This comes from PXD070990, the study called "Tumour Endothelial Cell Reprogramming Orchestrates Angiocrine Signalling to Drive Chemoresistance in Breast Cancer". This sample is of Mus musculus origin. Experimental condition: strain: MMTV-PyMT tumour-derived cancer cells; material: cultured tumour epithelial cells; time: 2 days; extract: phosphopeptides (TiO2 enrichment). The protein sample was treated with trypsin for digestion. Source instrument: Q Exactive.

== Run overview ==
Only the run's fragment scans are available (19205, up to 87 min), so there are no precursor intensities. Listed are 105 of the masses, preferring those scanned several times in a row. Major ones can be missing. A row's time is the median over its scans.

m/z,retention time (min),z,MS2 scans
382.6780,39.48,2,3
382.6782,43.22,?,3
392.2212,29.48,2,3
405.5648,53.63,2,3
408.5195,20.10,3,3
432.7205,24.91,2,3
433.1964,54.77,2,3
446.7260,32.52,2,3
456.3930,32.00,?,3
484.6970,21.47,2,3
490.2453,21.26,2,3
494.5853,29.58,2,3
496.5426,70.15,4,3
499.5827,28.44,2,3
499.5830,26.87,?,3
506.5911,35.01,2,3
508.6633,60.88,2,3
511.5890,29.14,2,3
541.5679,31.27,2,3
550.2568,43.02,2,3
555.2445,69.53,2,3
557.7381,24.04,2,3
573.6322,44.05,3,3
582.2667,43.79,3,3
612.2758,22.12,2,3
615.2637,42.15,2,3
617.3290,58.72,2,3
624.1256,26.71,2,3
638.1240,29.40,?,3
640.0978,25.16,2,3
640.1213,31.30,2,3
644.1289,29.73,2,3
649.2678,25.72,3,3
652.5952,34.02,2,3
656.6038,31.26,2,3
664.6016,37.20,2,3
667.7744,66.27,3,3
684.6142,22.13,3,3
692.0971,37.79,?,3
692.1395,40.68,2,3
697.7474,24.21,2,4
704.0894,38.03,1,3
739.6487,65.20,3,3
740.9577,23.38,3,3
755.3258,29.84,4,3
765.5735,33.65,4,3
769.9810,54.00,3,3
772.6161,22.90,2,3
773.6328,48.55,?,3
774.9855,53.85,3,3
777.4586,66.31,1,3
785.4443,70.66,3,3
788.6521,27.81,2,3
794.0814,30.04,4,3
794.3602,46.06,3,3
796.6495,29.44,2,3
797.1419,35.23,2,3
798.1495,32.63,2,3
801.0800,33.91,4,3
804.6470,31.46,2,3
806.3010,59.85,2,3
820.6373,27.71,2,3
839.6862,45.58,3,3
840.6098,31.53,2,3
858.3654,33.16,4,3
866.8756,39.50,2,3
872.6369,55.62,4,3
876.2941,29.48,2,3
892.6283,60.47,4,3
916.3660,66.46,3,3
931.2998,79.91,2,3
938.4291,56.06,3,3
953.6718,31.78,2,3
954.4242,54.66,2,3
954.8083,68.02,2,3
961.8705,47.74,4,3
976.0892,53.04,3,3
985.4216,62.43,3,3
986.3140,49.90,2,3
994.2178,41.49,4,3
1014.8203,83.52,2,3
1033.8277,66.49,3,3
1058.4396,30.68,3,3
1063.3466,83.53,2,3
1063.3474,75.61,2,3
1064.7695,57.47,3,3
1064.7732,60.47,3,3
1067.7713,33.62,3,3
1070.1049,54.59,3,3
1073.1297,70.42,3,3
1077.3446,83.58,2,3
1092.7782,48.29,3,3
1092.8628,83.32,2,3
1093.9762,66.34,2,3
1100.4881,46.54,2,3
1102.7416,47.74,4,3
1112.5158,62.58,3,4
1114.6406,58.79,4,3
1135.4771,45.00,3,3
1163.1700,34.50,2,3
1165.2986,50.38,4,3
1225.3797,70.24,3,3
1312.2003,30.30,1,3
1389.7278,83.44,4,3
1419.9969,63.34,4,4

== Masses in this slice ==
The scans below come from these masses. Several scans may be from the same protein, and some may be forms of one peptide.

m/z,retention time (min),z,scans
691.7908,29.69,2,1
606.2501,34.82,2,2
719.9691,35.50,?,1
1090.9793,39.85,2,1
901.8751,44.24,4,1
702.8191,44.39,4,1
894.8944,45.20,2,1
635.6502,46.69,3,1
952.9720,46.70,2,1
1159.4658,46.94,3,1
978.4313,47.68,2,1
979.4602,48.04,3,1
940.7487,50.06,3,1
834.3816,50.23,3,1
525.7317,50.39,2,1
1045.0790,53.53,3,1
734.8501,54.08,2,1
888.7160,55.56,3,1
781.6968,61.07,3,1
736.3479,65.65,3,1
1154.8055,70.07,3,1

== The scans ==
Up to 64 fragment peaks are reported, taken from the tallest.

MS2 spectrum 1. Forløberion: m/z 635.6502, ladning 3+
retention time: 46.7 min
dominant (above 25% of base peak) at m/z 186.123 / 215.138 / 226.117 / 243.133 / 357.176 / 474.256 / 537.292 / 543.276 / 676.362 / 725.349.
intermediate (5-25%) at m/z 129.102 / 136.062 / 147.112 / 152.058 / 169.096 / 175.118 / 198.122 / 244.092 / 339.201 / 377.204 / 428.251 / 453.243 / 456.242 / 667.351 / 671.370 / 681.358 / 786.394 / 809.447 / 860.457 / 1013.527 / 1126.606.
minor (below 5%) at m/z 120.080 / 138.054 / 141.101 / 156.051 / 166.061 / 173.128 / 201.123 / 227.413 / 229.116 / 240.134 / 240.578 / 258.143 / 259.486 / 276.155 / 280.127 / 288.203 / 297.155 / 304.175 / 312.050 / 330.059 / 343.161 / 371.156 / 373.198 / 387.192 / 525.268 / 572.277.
Proposed peptides:
  LENVPQLNLDKS[+79.9663]PTEK [0.99]
Marked peaks:
- 129.102: y1-H2O
- 147.112: y1
- 198.122: internal-PQ-CO
- 215.138: a2
- 226.117: internal-PQ
- 229.116: y4-NH3^2
- 243.133: b2
- 244.092: internal-EN
- 258.143: y2-H2O
- 276.155: y2
- 339.201: internal-PQL
- 343.161: internal-ENV
- 357.176: b3
- 377.204: y3
- 428.251: a4
- 453.243: internal-PQLN
- 456.242: b4
- 474.256: y4
- 543.276: y5-H3PO4
- 667.351: b12-H3PO4^2
- 671.370: y6-H3PO4
- 676.362: y12-H3PO4^2
- 681.358: b6
- 725.349: y12^2
- 786.394: y7-H3PO4
- 1013.527: y9-H3PO4
- 1126.606: y10-H3PO4

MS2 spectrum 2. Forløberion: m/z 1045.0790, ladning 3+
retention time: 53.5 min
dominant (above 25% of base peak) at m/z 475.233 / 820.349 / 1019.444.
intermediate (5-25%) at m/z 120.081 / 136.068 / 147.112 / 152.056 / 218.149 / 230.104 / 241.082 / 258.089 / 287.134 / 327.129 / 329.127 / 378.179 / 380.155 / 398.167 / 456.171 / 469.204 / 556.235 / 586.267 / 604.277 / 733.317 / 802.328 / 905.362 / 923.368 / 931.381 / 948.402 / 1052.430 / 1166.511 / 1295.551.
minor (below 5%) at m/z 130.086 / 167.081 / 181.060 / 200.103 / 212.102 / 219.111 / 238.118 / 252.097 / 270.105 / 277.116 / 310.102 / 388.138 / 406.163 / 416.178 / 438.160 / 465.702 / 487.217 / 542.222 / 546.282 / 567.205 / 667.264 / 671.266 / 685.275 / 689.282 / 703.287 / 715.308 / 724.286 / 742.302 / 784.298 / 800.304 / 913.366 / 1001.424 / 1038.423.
Proposed peptides:
  EGTQASEGYFSQS[+79.9663]QEEEFAQSEEPC[+57.0215]AK [0.65]
  EGTQASEGYFS[+79.9663]QSQEEEFAQSEEPC[+57.0215]AK [0.30]
Marked peaks, taking the likeliest candidate:
- 120.081: Imm-F
- 130.086: y1-NH3
- 147.112: y1
- 200.103: internal-QA
- 218.149: y2
- 219.111: internal-FA
- 238.118: y4^2
- 258.089: internal-PC[+57.0215]
- 270.105: b3-H2O
- 277.116: internal-EF
- 287.134: internal-GTQ
- 329.127: internal-PC[+57.0215]A
- 378.179: y3
- 398.167: b4-H2O
- 416.178: b4
- 465.702: y8-H2O^2
- 469.204: b5-H2O
- 475.233: y4
- 487.217: b5
- 556.235: b6-H2O
- 586.267: y5-H2O
- 604.277: y5
- 685.275: b7-H2O
- 703.287: b7
- 715.308: y6-H2O
- 733.317: y6
- 742.302: b8-H2O
- 820.349: y7
- 905.362: b9-H2O
- 923.368: b9
- 931.381: y8-NH3
- 948.402: y8
- 1001.424: y9-H2O
- 1019.444: y9
- 1052.430: b10-H2O
- 1166.511: y10
- 1295.551: y11

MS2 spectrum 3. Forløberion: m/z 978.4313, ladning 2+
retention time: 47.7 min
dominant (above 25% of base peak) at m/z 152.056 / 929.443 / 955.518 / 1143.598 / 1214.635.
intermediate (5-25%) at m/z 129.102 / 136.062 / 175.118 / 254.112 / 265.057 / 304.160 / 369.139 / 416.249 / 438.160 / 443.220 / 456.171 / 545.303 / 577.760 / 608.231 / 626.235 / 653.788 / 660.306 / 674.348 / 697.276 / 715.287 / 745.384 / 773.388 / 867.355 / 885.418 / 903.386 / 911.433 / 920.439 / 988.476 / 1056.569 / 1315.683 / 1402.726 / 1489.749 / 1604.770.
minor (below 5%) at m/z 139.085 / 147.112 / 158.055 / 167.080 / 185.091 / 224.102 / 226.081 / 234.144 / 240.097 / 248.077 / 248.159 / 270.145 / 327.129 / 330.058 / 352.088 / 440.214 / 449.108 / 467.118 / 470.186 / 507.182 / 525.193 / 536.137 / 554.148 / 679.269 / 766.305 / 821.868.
Proposed peptides:
  S[+79.9663]PSDSSTASTPIAEQIER [0.95]
Marked peaks:
- 167.080: b2-H3PO4
- 175.118: y1
- 185.091: internal-PS
- 254.112: b3-H3PO4
- 265.057: b2
- 304.160: y2
- 352.088: b3
- 369.139: b4-H3PO4
- 449.108: b4-H2O
- 456.171: b5-H3PO4
- 467.118: b4
- 536.137: b5-H2O
- 545.303: y4
- 554.148: b5
- 674.348: y5
- 715.287: b8-H3PO4
- 745.384: y6
- 929.443: precursor-H3PO4^2
- 955.518: y8
- 1056.569: y9
- 1143.598: y10
- 1214.635: y11
- 1315.683: y12
- 1402.726: y13
- 1489.749: y14
- 1604.770: y15

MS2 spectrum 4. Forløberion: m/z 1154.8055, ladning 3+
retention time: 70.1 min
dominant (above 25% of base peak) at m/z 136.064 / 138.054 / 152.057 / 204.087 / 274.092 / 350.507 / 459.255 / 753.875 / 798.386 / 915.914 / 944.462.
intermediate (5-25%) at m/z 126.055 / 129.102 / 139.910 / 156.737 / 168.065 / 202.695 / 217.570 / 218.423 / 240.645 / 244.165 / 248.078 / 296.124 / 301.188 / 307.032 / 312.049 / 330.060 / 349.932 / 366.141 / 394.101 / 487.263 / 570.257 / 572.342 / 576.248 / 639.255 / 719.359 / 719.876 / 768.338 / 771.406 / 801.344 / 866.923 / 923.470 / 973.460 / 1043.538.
Proposed peptides:
  DC[+57.0215]TGC[+57.0215]QQEEVDVLPES[+79.9663]PLS[+79.9663]DVGAEDIGTGPK [0.85]
  something else [0.15]
Marked peaks:
- 129.102: y1-H2O
- 244.165: y2
- 301.188: y3
- 394.101: internal-PES[+79.9663]
- 459.255: y5
- 572.342: y6
- 719.359: y15-H3PO4^2
- 768.338: y15^2
- 798.386: y8-H2O
- 915.914: y18-H3PO4^2
- 944.462: y10
- 1043.538: y11

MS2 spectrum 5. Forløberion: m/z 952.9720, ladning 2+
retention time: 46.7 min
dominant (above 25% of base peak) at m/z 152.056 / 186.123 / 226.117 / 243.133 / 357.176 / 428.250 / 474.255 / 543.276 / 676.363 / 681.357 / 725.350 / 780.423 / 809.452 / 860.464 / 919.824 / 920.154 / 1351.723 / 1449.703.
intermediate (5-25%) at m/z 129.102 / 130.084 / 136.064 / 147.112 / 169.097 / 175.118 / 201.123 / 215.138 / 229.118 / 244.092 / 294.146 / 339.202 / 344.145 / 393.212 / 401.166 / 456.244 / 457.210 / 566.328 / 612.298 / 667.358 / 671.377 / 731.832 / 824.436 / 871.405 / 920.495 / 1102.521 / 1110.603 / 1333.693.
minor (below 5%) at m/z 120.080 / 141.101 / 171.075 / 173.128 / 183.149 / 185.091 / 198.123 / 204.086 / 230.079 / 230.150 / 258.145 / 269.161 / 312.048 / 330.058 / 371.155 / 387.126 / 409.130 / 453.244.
The same neutral mass as scan 1, at another charge and at about the same time. Shared peaks include that scan's b2, b3, b4, b6, y1, y4 and y12^2.
Proposed peptides:
  LENVPQLNLDKS[+79.9663]PTEK [0.99]
Marked peaks:
- 129.102: y1-H2O
- 130.084: y1-NH3
- 147.112: y1
- 198.123: internal-PQ-CO
- 201.123: internal-LD-CO
- 215.138: a2
- 226.117: internal-PQ
- 229.118: internal-LD
- 243.133: b2
- 244.092: internal-EN
- 258.145: y2-H2O
- 339.202: internal-PQL
- 357.176: b3
- 428.250: a4
- 453.244: internal-PQLN
- 456.244: b4
- 474.255: y4
- 543.276: y5-H3PO4
- 566.328: internal-PQLNL
- 667.358: b12-H3PO4^2
- 671.377: y6-H3PO4
- 676.363: y12-H3PO4^2
- 681.357: b6
- 725.350: y12^2
- 871.405: b15-NH3^2
- 1351.723: y12-H3PO4
- 1449.703: y12

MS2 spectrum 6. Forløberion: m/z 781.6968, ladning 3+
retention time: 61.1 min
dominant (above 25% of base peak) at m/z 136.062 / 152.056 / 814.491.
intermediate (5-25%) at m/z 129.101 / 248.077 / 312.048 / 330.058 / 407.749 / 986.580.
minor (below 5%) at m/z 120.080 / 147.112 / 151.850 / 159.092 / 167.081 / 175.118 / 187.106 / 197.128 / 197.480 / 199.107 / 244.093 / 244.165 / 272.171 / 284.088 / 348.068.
Proposed peptides:
  ENS[+79.9663]PSVS[+79.9663]PTANITAPFGLKPR [0.55]
  ENS[+79.9663]PS[+79.9663]VSPTANITAPFGLKPR [0.10]
  ENSPS[+79.9663]VS[+79.9663]PTANITAPFGLKPR [0.10]
  ENS[+79.9663]PSVSPT[+79.9663]ANITAPFGLKPR [0.05]
  something else [0.20]
Marked peaks, taking the likeliest candidate:
- 120.080: Imm-F
- 175.118: y1
- 244.093: b2
- 272.171: y2
- 407.749: y7^2
- 814.491: y7
- 986.580: y9

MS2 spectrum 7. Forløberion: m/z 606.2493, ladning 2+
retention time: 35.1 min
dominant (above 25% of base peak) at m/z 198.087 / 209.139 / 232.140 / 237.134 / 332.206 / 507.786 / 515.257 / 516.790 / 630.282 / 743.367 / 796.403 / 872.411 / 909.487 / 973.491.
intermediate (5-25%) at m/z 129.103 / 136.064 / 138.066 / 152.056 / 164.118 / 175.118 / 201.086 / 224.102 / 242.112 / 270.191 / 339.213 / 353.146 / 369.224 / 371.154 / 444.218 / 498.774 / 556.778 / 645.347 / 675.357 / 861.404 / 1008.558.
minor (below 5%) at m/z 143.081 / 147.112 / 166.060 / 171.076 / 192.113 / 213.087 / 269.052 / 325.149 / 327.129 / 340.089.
Proposed peptides:
  S[+79.9663]TAEIDAPDGR [0.55]
  ST[+79.9663]AEIDAPDGR [0.45]
Marked peaks, taking the likeliest candidate:
- 171.076: b2-H3PO4
- 175.118: y1
- 232.140: y2
- 242.112: b3-H3PO4
- 269.052: b2
- 340.089: b3
- 371.154: b4-H3PO4
- 444.218: y4
- 515.257: y5
- 630.282: y6
- 743.367: y7
- 872.411: y8

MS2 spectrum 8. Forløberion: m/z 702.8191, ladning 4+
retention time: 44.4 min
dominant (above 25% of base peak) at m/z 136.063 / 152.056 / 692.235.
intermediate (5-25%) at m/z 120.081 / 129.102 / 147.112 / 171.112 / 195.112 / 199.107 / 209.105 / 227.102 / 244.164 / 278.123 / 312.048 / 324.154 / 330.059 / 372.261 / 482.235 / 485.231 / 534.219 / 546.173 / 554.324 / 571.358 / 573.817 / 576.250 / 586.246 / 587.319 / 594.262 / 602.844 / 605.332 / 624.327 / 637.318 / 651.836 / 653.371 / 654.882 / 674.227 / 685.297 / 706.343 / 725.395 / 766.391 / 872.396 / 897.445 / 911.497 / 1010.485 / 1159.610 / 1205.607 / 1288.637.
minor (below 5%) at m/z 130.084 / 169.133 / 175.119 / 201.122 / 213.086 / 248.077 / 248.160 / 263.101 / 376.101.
Proposed peptides:
  AHS[+79.9663]STQPPEFDSGVETFSVHTDKPK [0.90]
  AHSS[+79.9663]TQPPEFDSGVETFSVHTDKPK [0.05]
Marked peaks, taking the likeliest candidate:
- 120.081: Imm-F
- 129.102: y1-H2O
- 130.084: y1-NH3
- 147.112: y1
- 209.105: b2
- 244.164: y2
- 278.123: b3-H3PO4
- 324.154: internal-PPE
- 372.261: y3
- 376.101: b3
- 482.235: internal-HTDK
- 546.173: b5-H2O
- 586.246: internal-PPEFD
- 594.262: b6-H3PO4
- 674.227: b6-H2O
- 692.235: b6
- 706.343: y19^3
- 725.395: y6
- 766.391: y14^2
- 897.445: y16^2
- 911.497: y8
- 1010.485: y18^2
- 1159.610: y10
- 1288.637: y11

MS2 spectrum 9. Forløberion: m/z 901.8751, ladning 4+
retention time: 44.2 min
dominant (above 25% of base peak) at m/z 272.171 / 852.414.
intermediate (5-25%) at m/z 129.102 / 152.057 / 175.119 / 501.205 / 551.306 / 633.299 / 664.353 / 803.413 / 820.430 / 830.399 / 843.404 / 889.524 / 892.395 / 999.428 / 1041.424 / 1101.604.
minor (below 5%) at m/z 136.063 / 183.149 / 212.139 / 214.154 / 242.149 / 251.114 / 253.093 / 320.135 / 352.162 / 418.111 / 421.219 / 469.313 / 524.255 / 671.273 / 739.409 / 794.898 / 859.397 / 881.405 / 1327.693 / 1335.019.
Proposed peptides:
  KVQIPVSHPDPEPVS[+79.9663]DNEDDS[+79.9663]YDEEVHDPR [0.50]
  KVQIPVSHPDPEPVS[+79.9663]DNEDDSY[+79.9663]DEEVHDPR [0.20]
  KVQIPVSHPDPEPVSDNEDDS[+79.9663]Y[+79.9663]DEEVHDPR [0.20]
Marked peaks, taking the likeliest candidate:
- 175.119: y1
- 272.171: y2
- 352.162: internal-VHD
- 421.219: internal-PVSH
- 469.313: b4
- 524.255: y4
- 551.306: b10^2
- 633.299: internal-PVSHPD
- 664.353: b12^2
- 881.405: y7
- 889.524: b8
- 1101.604: b10
- 1327.693: b12

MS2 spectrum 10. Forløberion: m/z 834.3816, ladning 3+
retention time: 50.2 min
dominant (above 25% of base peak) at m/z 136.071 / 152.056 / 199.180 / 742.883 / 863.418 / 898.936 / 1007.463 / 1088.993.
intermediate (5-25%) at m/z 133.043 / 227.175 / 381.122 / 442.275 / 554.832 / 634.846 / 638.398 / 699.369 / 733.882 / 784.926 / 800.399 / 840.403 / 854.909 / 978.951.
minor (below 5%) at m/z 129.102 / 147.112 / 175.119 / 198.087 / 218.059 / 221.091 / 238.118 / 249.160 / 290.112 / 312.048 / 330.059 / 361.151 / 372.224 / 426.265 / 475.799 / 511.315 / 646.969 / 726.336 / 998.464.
Proposed peptides:
  LLYGC[+57.0215]AGS[+79.9663]DSEC[+57.0215]SAVGRPVPLGR [0.98]
Marked peaks:
- 133.043: Imm-C(cam)
- 175.119: y1
- 199.180: a2
- 218.059: internal-GC[+57.0215]
- 221.091: internal-YG
- 227.175: b2
- 372.224: b3-H2O
- 381.122: internal-YGC[+57.0215]
- 426.265: y8^2
- 442.275: y4
- 475.799: y9^2
- 511.315: y10^2
- 554.832: y11^2
- 634.846: y12^2
- 638.398: y6
- 699.369: y13^2
- 733.882: y14-H2O^2
- 742.883: y14^2
- 800.399: y15^2
- 863.418: y17-H3PO4^2
- 898.936: y18-H3PO4^2
- 978.951: y19-H3PO4^2
- 1007.463: y20-H3PO4^2
- 1088.993: y21-H3PO4^2

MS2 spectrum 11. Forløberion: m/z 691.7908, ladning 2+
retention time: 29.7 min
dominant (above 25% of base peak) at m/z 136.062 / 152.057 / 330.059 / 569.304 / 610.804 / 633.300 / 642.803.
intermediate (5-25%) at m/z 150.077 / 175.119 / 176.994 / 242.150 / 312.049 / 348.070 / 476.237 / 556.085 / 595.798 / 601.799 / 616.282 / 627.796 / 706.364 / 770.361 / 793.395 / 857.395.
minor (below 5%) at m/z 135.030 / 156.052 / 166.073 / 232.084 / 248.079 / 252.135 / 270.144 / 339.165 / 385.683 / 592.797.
Proposed peptides:
  S[+79.9663]SLSASHPM[+15.9949]VDR [0.45]
  SSLS[+79.9663]ASHPM[+15.9949]VDR [0.20]
  SS[+79.9663]LSASHPM[+15.9949]VDR [0.15]
Marked peaks, taking the likeliest candidate:
- 175.119: y1
- 270.144: b3-H3PO4
- 385.683: y6^2
- 569.304: y5-CH4SO
- 616.282: y5-NH3
- 633.300: y5
- 642.803: precursor-H3PO4^2
- 706.364: y6-CH4SO
- 770.361: y6
- 793.395: y7-CH4SO
- 857.395: y7

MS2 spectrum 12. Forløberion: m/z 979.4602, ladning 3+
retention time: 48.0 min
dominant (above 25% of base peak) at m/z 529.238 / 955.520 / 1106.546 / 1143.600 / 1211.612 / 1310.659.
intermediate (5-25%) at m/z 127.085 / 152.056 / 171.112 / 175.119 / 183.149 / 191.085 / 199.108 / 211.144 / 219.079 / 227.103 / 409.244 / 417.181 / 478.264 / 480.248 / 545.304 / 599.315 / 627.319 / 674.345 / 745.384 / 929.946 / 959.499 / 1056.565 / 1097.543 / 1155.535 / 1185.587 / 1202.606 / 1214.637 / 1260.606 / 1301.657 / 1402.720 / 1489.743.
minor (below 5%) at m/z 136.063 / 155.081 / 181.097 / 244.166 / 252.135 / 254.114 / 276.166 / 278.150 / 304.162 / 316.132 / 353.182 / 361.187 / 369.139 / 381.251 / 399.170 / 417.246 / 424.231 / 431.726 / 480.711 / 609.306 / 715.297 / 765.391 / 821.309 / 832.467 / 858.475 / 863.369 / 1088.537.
Relative to scan 3, this peptide measures about 980.51 Da heavier. The peaks in common include scan 3's y5, y6, y8, y9, y10, y11, y13 and y14.
Proposed peptides:
  M[+15.9949]APTPIPTRS[+79.9663]PSDSSTASTPIAEQIER [0.70]
  M[+15.9949]APTPIPTRSPS[+79.9663]DSSTASTPIAEQIER [0.15]
  M[+15.9949]APTPIPT[+79.9663]RSPSDSSTASTPIAEQIER [0.10]
Marked peaks, taking the likeliest candidate:
- 155.081: b2-CH4SO
- 171.112: internal-PT-CO
- 175.119: y1
- 181.097: internal-PT-H2O
- 183.149: internal-PI-CO
- 191.085: a2
- 199.108: internal-PT
- 211.144: internal-PI
- 219.079: b2
- 252.135: b3-CH4SO
- 304.162: y2
- 316.132: b3
- 353.182: b4-CH4SO
- 399.170: b4-H2O
- 409.244: internal-PTPI
- 417.181: b4
- 417.246: y3
- 478.264: y8^2
- 545.304: y4
- 599.315: y11-NH3^2
- 609.306: b6-H2O
- 627.319: b6
- 674.345: y5
- 745.384: y6
- 858.475: y7
- 955.520: y8
- 1056.565: y9
- 1106.546: y21-H3PO4^2
- 1143.600: y10
- 1155.535: y21^2
- 1211.612: y23-H3PO4^2
- 1214.637: y11
- 1260.606: y23^2
- 1310.659: y25-H3PO4^2
- 1402.720: y13
- 1489.743: y14

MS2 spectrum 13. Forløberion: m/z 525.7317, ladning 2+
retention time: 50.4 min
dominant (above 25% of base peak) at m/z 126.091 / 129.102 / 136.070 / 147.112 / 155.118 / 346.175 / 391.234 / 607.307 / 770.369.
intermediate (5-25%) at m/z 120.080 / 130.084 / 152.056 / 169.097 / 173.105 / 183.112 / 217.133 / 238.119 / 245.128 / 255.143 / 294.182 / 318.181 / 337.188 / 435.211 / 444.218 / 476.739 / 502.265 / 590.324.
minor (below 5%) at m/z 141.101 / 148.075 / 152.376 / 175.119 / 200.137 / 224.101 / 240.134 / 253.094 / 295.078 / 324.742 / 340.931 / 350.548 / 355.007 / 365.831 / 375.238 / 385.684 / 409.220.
Proposed peptides:
  S[+79.9663]LYSEPFK [0.90]
Marked peaks:
- 120.080: Imm-F
- 129.102: y1-H2O
- 130.084: y1-NH3
- 147.112: y1
- 183.112: b2-H3PO4
- 217.133: internal-PF-CO
- 245.128: internal-PF
- 253.094: a2
- 294.182: y2
- 346.175: b3-H3PO4
- 385.684: y6^2
- 391.234: y3
- 476.739: precursor-H3PO4^2
- 502.265: y4-H2O
- 607.307: y5
- 770.369: y6

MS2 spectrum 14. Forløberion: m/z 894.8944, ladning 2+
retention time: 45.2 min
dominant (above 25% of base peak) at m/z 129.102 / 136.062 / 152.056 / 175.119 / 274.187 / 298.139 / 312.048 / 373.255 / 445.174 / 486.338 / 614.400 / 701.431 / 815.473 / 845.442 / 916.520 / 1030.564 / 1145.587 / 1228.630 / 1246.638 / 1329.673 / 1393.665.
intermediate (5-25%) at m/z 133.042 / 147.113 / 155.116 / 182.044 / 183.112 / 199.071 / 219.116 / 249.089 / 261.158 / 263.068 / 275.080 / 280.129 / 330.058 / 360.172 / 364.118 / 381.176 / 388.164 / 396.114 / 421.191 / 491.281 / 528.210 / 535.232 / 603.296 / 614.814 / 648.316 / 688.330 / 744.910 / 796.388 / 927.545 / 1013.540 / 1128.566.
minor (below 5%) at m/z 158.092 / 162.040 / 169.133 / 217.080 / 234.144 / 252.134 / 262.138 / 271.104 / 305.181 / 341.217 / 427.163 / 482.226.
Proposed peptides:
  S[+79.9663]LDM[+15.9949]TDNTNSQLVVR [0.99]
Marked peaks:
- 158.092: y1-NH3
- 175.119: y1
- 183.112: b2-H3PO4
- 199.071: internal-TD-H2O
- 217.080: internal-TD
- 249.089: internal-M[+15.9949]T
- 263.068: internal-DM[+15.9949]
- 274.187: y2
- 298.139: b3-H3PO4
- 341.217: internal-QLV
- 364.118: internal-DM[+15.9949]T
- 373.255: y3
- 396.114: b3
- 445.174: b4-H3PO4
- 486.338: y4
- 614.400: y5
- 614.814: y11-H2O^2
- 688.330: y12-H2O^2
- 701.431: y6
- 815.473: y7
- 916.520: y8
- 1013.540: y9-NH3
- 1030.564: y9
- 1128.566: y10-NH3
- 1145.587: y10
- 1228.630: y11-H2O
- 1246.638: y11
- 1329.673: y12-CH4SO
- 1393.665: y12

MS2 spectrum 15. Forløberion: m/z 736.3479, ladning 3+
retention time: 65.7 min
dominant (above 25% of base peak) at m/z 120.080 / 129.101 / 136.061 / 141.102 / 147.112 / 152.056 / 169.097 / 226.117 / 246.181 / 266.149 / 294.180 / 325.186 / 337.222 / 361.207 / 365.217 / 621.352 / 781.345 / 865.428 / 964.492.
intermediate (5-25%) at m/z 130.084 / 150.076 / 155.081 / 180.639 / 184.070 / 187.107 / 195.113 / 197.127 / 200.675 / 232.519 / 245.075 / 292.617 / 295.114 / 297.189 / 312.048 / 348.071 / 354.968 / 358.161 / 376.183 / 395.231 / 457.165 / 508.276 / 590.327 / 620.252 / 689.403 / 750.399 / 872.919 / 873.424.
Proposed peptides:
  APPVPGAVSGGS[+79.9663]GEVDELFDVK [0.65]
  APPVPGAVS[+79.9663]GGSGEVDELFDVK [0.35]
Marked peaks, taking the likeliest candidate:
- 120.080: Imm-F
- 129.101: y1-H2O
- 130.084: y1-NH3
- 141.102: a2
- 147.112: y1
- 155.081: internal-PG
- 169.097: b2
- 187.107: internal-VS
- 195.113: internal-PP
- 197.127: internal-PV
- 226.117: internal-PGA
- 245.075: internal-DE
- 246.181: y2
- 266.149: b3
- 294.180: internal-PPV
- 325.186: internal-VPGA
- 337.222: a4
- 358.161: internal-DEL
- 361.207: y3
- 365.217: b4
- 376.183: internal-LFD
- 508.276: y4
- 590.327: b7
- 621.352: y5
- 689.403: b8
- 750.399: y6
- 865.428: y7
- 872.919: y18-H3PO4^2
- 873.424: y18-H3PO4^2 13C
- 964.492: y8

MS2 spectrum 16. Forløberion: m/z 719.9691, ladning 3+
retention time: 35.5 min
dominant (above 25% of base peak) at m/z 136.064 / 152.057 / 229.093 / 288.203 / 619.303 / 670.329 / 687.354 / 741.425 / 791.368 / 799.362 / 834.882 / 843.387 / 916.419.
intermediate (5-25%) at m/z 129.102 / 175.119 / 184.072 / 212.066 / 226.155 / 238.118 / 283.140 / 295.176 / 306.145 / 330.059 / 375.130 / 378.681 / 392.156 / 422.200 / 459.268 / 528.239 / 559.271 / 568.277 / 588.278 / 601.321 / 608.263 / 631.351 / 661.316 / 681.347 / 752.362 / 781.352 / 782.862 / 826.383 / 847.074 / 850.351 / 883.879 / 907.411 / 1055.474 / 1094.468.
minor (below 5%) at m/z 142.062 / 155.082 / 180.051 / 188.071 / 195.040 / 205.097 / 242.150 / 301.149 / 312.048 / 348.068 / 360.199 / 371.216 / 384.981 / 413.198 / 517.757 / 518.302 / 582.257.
Proposed peptides:
  NNYSPGRFS[+79.9663]PDSHC[+57.0215]VANR [0.98]
Marked peaks:
- 155.082: internal-PG
- 175.119: y1
- 212.066: b2-NH3
- 229.093: b2
- 360.199: y3
- 375.130: b3-NH3
- 378.681: y6^2
- 392.156: b3
- 413.198: y7-H2O^2
- 422.200: y7^2
- 459.268: y4
- 528.239: y9^2
- 619.303: y5
- 791.368: y14-H3PO4^2
- 834.882: y15-H3PO4^2
- 843.387: y7
- 883.879: y15^2
- 916.419: y16-H3PO4^2
- 1055.474: y9

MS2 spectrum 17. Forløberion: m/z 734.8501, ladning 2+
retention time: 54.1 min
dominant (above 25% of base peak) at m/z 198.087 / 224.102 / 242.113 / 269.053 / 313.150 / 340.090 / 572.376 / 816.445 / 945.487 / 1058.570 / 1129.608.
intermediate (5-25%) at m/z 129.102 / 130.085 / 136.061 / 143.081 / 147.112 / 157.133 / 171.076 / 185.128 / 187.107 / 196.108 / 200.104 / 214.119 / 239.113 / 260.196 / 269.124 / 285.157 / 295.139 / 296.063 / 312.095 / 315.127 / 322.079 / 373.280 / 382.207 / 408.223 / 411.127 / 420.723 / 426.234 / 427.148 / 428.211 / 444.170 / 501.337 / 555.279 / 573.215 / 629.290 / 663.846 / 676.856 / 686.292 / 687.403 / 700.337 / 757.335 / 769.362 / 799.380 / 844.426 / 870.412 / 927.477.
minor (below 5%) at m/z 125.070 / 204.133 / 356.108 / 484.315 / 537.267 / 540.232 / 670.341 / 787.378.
Proposed peptides:
  S[+79.9663]TAALEEDAQILK [0.60]
  ST[+79.9663]AALEEDAQILK [0.40]
Marked peaks, taking the likeliest candidate:
- 129.102: y1-H2O
- 130.085: y1-NH3
- 143.081: internal-AA
- 147.112: y1
- 157.133: internal-AL-CO
- 171.076: b2-H3PO4
- 185.128: internal-AL
- 200.104: internal-AQ
- 242.113: b3-H3PO4
- 260.196: y2
- 269.053: b2
- 312.095: a3
- 313.150: b4-H3PO4
- 315.127: internal-DAQ
- 322.079: b3-H2O
- 340.090: b3
- 373.280: y3
- 411.127: b4
- 426.234: b5-H3PO4
- 428.211: internal-DAQI
- 444.170: internal-EDAQ
- 484.315: y4-NH3
- 501.337: y4
- 555.279: b6-H3PO4
- 572.376: y5
- 687.403: y6
- 816.445: y7
- 927.477: y8-H2O
- 945.487: y8
- 1058.570: y9
- 1129.608: y10

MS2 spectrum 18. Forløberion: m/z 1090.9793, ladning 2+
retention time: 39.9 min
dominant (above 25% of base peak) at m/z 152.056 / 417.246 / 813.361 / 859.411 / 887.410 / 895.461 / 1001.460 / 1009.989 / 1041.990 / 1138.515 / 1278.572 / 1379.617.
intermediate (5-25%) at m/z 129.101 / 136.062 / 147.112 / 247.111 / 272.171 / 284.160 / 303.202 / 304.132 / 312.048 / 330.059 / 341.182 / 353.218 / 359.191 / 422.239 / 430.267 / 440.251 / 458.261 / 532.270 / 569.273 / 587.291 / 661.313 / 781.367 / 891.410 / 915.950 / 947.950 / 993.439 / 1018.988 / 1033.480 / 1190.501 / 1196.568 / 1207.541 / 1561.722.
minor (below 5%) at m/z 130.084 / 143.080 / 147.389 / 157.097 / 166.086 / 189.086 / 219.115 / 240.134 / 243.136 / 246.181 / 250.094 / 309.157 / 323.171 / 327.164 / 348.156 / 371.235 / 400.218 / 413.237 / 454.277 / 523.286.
Proposed peptides:
  STIGVM[+15.9949]VTAS[+79.9663]HNPEEDNGVK [0.98]
Marked peaks:
- 129.101: y1-H2O
- 130.084: y1-NH3
- 147.112: y1
- 157.097: internal-GV
- 189.086: b2
- 219.115: internal-VM[+15.9949]-CO
- 246.181: y2
- 247.111: internal-VM[+15.9949]
- 284.160: b3-H2O
- 303.202: y3
- 304.132: internal-GVM[+15.9949]
- 341.182: b4-H2O
- 348.156: internal-M[+15.9949]VT
- 359.191: b4
- 400.218: y4-NH3
- 417.246: y4
- 430.267: a5
- 440.251: b5-H2O
- 458.261: b5
- 532.270: y5
- 587.291: b6-H2O
- 661.313: y6
- 813.361: y15-H3PO4^2
- 887.410: y8
- 891.410: y17-H3PO4^2
- 947.950: y18-H3PO4^2
- 1001.460: y9
- 1041.990: precursor-H3PO4^2
- 1138.515: y10
- 1196.568: b12-H3PO4
- 1207.541: y11-H3PO4
- 1278.572: y12-H3PO4
- 1379.617: y13-H3PO4

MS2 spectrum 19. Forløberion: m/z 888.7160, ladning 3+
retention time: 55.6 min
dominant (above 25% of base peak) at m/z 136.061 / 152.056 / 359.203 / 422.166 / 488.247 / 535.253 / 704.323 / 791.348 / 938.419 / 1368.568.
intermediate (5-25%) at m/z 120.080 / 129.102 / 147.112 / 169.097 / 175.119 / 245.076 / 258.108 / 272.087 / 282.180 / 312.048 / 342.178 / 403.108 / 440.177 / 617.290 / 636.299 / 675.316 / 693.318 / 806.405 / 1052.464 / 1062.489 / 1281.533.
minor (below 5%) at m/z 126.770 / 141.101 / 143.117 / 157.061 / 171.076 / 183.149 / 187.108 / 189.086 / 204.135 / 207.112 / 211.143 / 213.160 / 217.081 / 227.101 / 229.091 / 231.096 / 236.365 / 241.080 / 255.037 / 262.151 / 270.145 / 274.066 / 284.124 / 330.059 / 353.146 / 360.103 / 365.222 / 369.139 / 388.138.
Proposed peptides:
  SS[+79.9663]DPALTGLSTSVSDNNFSSEEPSR [0.55]
  S[+79.9663]SDPALTGLSTSVSDNNFSSEEPSR [0.40]
Marked peaks, taking the likeliest candidate:
- 120.080: Imm-F
- 141.101: internal-PA-CO
- 157.061: b2-H3PO4
- 169.097: internal-PA
- 171.076: internal-ST-H2O
- 175.119: y1
- 187.108: internal-SV
- 189.086: internal-ST
- 217.081: internal-SE
- 227.101: internal-EP
- 229.091: internal-NN
- 255.037: b2
- 262.151: y2
- 272.087: b3-H3PO4
- 282.180: internal-PAL
- 284.124: internal-DPA
- 342.178: y3-NH3
- 359.203: y3
- 369.139: b4-H3PO4
- 440.177: b5-H3PO4
- 488.247: y4
- 617.290: y5
- 704.323: y6
- 791.348: y7
- 938.419: y8
- 1052.464: y9
- 1281.533: y11
- 1368.568: y12

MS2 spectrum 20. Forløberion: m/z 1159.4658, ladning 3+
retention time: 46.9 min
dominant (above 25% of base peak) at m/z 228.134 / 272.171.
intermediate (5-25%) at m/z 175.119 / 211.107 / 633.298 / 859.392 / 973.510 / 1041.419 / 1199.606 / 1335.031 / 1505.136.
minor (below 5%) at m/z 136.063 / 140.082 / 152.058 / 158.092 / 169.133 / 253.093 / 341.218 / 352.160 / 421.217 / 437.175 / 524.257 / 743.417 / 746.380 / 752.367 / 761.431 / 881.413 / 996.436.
Proposed peptides:
  VQIPVSHPDPEPVS[+79.9663]DNEDDS[+79.9663]YDEEVHDPR [0.60]
  VQIPVSHPDPEPVS[+79.9663]DNEDDSY[+79.9663]DEEVHDPR [0.15]
  VQIPVSHPDPEPVSDNEDDS[+79.9663]Y[+79.9663]DEEVHDPR [0.15]
Marked peaks, taking the likeliest candidate:
- 158.092: y1-NH3
- 175.119: y1
- 211.107: b2-NH3
- 228.134: b2
- 253.093: internal-HD
- 272.171: y2
- 341.218: b3
- 352.160: internal-VHD
- 421.217: internal-PVSH
- 437.175: internal-SHPD
- 524.257: y4
- 633.298: internal-PVSHPD
- 743.417: b7-H2O
- 752.367: y6
- 761.431: b7
- 881.413: y7
- 973.510: b9
- 996.436: y8
- 1199.606: b11

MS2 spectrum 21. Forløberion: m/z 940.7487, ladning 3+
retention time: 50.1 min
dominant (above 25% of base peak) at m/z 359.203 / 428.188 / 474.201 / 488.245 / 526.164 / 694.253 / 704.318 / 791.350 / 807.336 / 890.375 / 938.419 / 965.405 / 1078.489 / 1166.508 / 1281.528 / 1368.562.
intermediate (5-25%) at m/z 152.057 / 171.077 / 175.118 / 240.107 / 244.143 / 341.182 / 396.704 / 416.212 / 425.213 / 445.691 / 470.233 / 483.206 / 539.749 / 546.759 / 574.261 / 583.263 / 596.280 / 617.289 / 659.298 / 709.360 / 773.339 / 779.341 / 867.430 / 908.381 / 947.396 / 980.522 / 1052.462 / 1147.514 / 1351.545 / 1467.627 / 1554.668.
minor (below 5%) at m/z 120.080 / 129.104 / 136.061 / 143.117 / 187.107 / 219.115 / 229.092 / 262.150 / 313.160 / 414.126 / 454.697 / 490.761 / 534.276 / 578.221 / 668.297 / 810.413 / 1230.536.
Proposed peptides:
  RSS[+79.9663]DPALTGLSTSVSDNNFSSEEPSR [0.65]
  RS[+79.9663]SDPALTGLSTSVSDNNFSSEEPSR [0.35]
Marked peaks, taking the likeliest candidate:
- 120.080: Imm-F
- 175.118: y1
- 187.107: internal-SV
- 229.092: internal-NN
- 244.143: b2
- 262.150: y2
- 313.160: b3-H3PO4
- 359.203: y3
- 428.188: b4-H3PO4
- 445.691: b8-H2O^2
- 454.697: b8^2
- 470.233: y4-H2O
- 474.201: b9-H2O^2
- 483.206: b9^2
- 488.245: y4
- 490.761: b10-H3PO4^2
- 526.164: b4
- 534.276: b11-H3PO4^2
- 539.749: b10^2
- 574.261: b11-H2O^2
- 583.263: b11^2
- 596.280: b6-H3PO4
- 617.289: y5
- 668.297: b13-H2O^2
- 694.253: b6
- 704.318: y6
- 709.360: b7-H3PO4
- 773.339: y7-H2O
- 779.341: a7
- 791.350: y7
- 807.336: b7
- 810.413: b8-H3PO4
- 867.430: b9-H3PO4
- 890.375: b8-H2O
- 908.381: b8
- 938.419: y8
- 947.396: b9-H2O
- 965.405: b9
- 980.522: b10-H3PO4
- 1052.462: y9
- 1078.489: b10
- 1147.514: b11-H2O
- 1166.508: y10
- 1281.528: y11
- 1351.545: y12-NH3
- 1368.562: y12
- 1467.627: y13
- 1554.668: y14

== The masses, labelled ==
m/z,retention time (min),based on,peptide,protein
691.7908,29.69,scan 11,S[+79.9663]SLSASHPM[+15.9949]VDR (site uncertain),Pard3
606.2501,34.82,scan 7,S[+79.9663]TAEIDAPDGR (site uncertain),Dact3
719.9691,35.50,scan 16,NNYSPGRFS[+79.9663]PDSHC[+57.0215]VANR,Pard3
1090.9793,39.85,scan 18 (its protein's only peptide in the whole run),STIGVM[+15.9949]VTAS[+79.9663]HNPEEDNGVK,Pgm3 (rests on one peptide)
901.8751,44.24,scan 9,KVQIPVSHPDPEPVS[+79.9663]DNEDDS[+79.9663]YDEEVHDPR (site uncertain),Tjp1
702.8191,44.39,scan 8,AHS[+79.9663]STQPPEFDSGVETFSVHTDKPK (site uncertain),Tjp1
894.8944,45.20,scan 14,S[+79.9663]LDM[+15.9949]TDNTNSQLVVR,Arhgef7
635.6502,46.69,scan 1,LENVPQLNLDKS[+79.9663]PTEK,Parg
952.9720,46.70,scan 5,LENVPQLNLDKS[+79.9663]PTEK,Parg
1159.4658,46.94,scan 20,VQIPVSHPDPEPVS[+79.9663]DNEDDS[+79.9663]YDEEVHDPR (site uncertain),Tjp1
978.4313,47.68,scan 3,S[+79.9663]PSDSSTASTPIAEQIER,Dbn1
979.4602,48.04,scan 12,M[+15.9949]APTPIPTRS[+79.9663]PSDSSTASTPIAEQIER (site uncertain),Dbn1
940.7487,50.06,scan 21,RSS[+79.9663]DPALTGLSTSVSDNNFSSEEPSR (site uncertain),Pard3
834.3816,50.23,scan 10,LLYGC[+57.0215]AGS[+79.9663]DSEC[+57.0215]SAVGRPVPLGR,Dact3
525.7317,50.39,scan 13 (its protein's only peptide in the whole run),S[+79.9663]LYSEPFK,Map6 (rests on one peptide)
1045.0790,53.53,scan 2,EGTQASEGYFSQS[+79.9663]QEEEFAQSEEPC[+57.0215]AK (site uncertain),Dbn1
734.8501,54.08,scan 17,S[+79.9663]TAALEEDAQILK (site uncertain),Arhgef7 (or a close relative)
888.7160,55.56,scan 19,SS[+79.9663]DPALTGLSTSVSDNNFSSEEPSR (site uncertain),Pard3
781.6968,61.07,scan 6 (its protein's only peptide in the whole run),ENS[+79.9663]PSVS[+79.9663]PTANITAPFGLKPR (site uncertain),Lrch1 (rests on one peptide)
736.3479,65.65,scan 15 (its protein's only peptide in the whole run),APPVPGAVSGGS[+79.9663]GEVDELFDVK (site uncertain),Cope (rests on one peptide)
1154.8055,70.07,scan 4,DC[+57.0215]TGC[+57.0215]QQEEVDVLPES[+79.9663]PLS[+79.9663]DVGAEDIGTGPK,Parg

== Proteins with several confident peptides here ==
- Scans 1, 4 and 5: 2 peptides of Poly(ADP-ribose) glycohydrolase (Parg, O88622). These scans cover residues 124-139 and 241-271 of its 969 residues.
- Scans 2, 3 and 12: 3 peptides of Drebrin (Dbn1, Q9QXS6). These scans cover residues 376-402 and 646-672 of its 706 residues.
- Scans 7 and 10: 2 peptides of Dapper homolog 3 (Dact3, Q0PHV7). These scans cover residues 456-466 and 489-511 of its 610 residues.
- Scans 8, 9 and 20: 3 peptides of Tight junction protein 1 (Tjp1, P39447). These scans cover residues 111-140 and 1574-1598 of its 1745 residues.
- Scans 11, 16, 19 and 21: 4 peptides of Partitioning defective 3 homolog (Pard3, Q99NH2). These scans cover residues 142-167, 220-231 and 375-392 of its 1333 residues.
- Scans 14 and 17: 2 peptides of Rho guanine nucleotide exchange factor 7 (Arhgef7, Q9ES28). These scans cover residues 155-169 and 682-694 of its 862 residues. 1 of the peptides could also come from a close relative.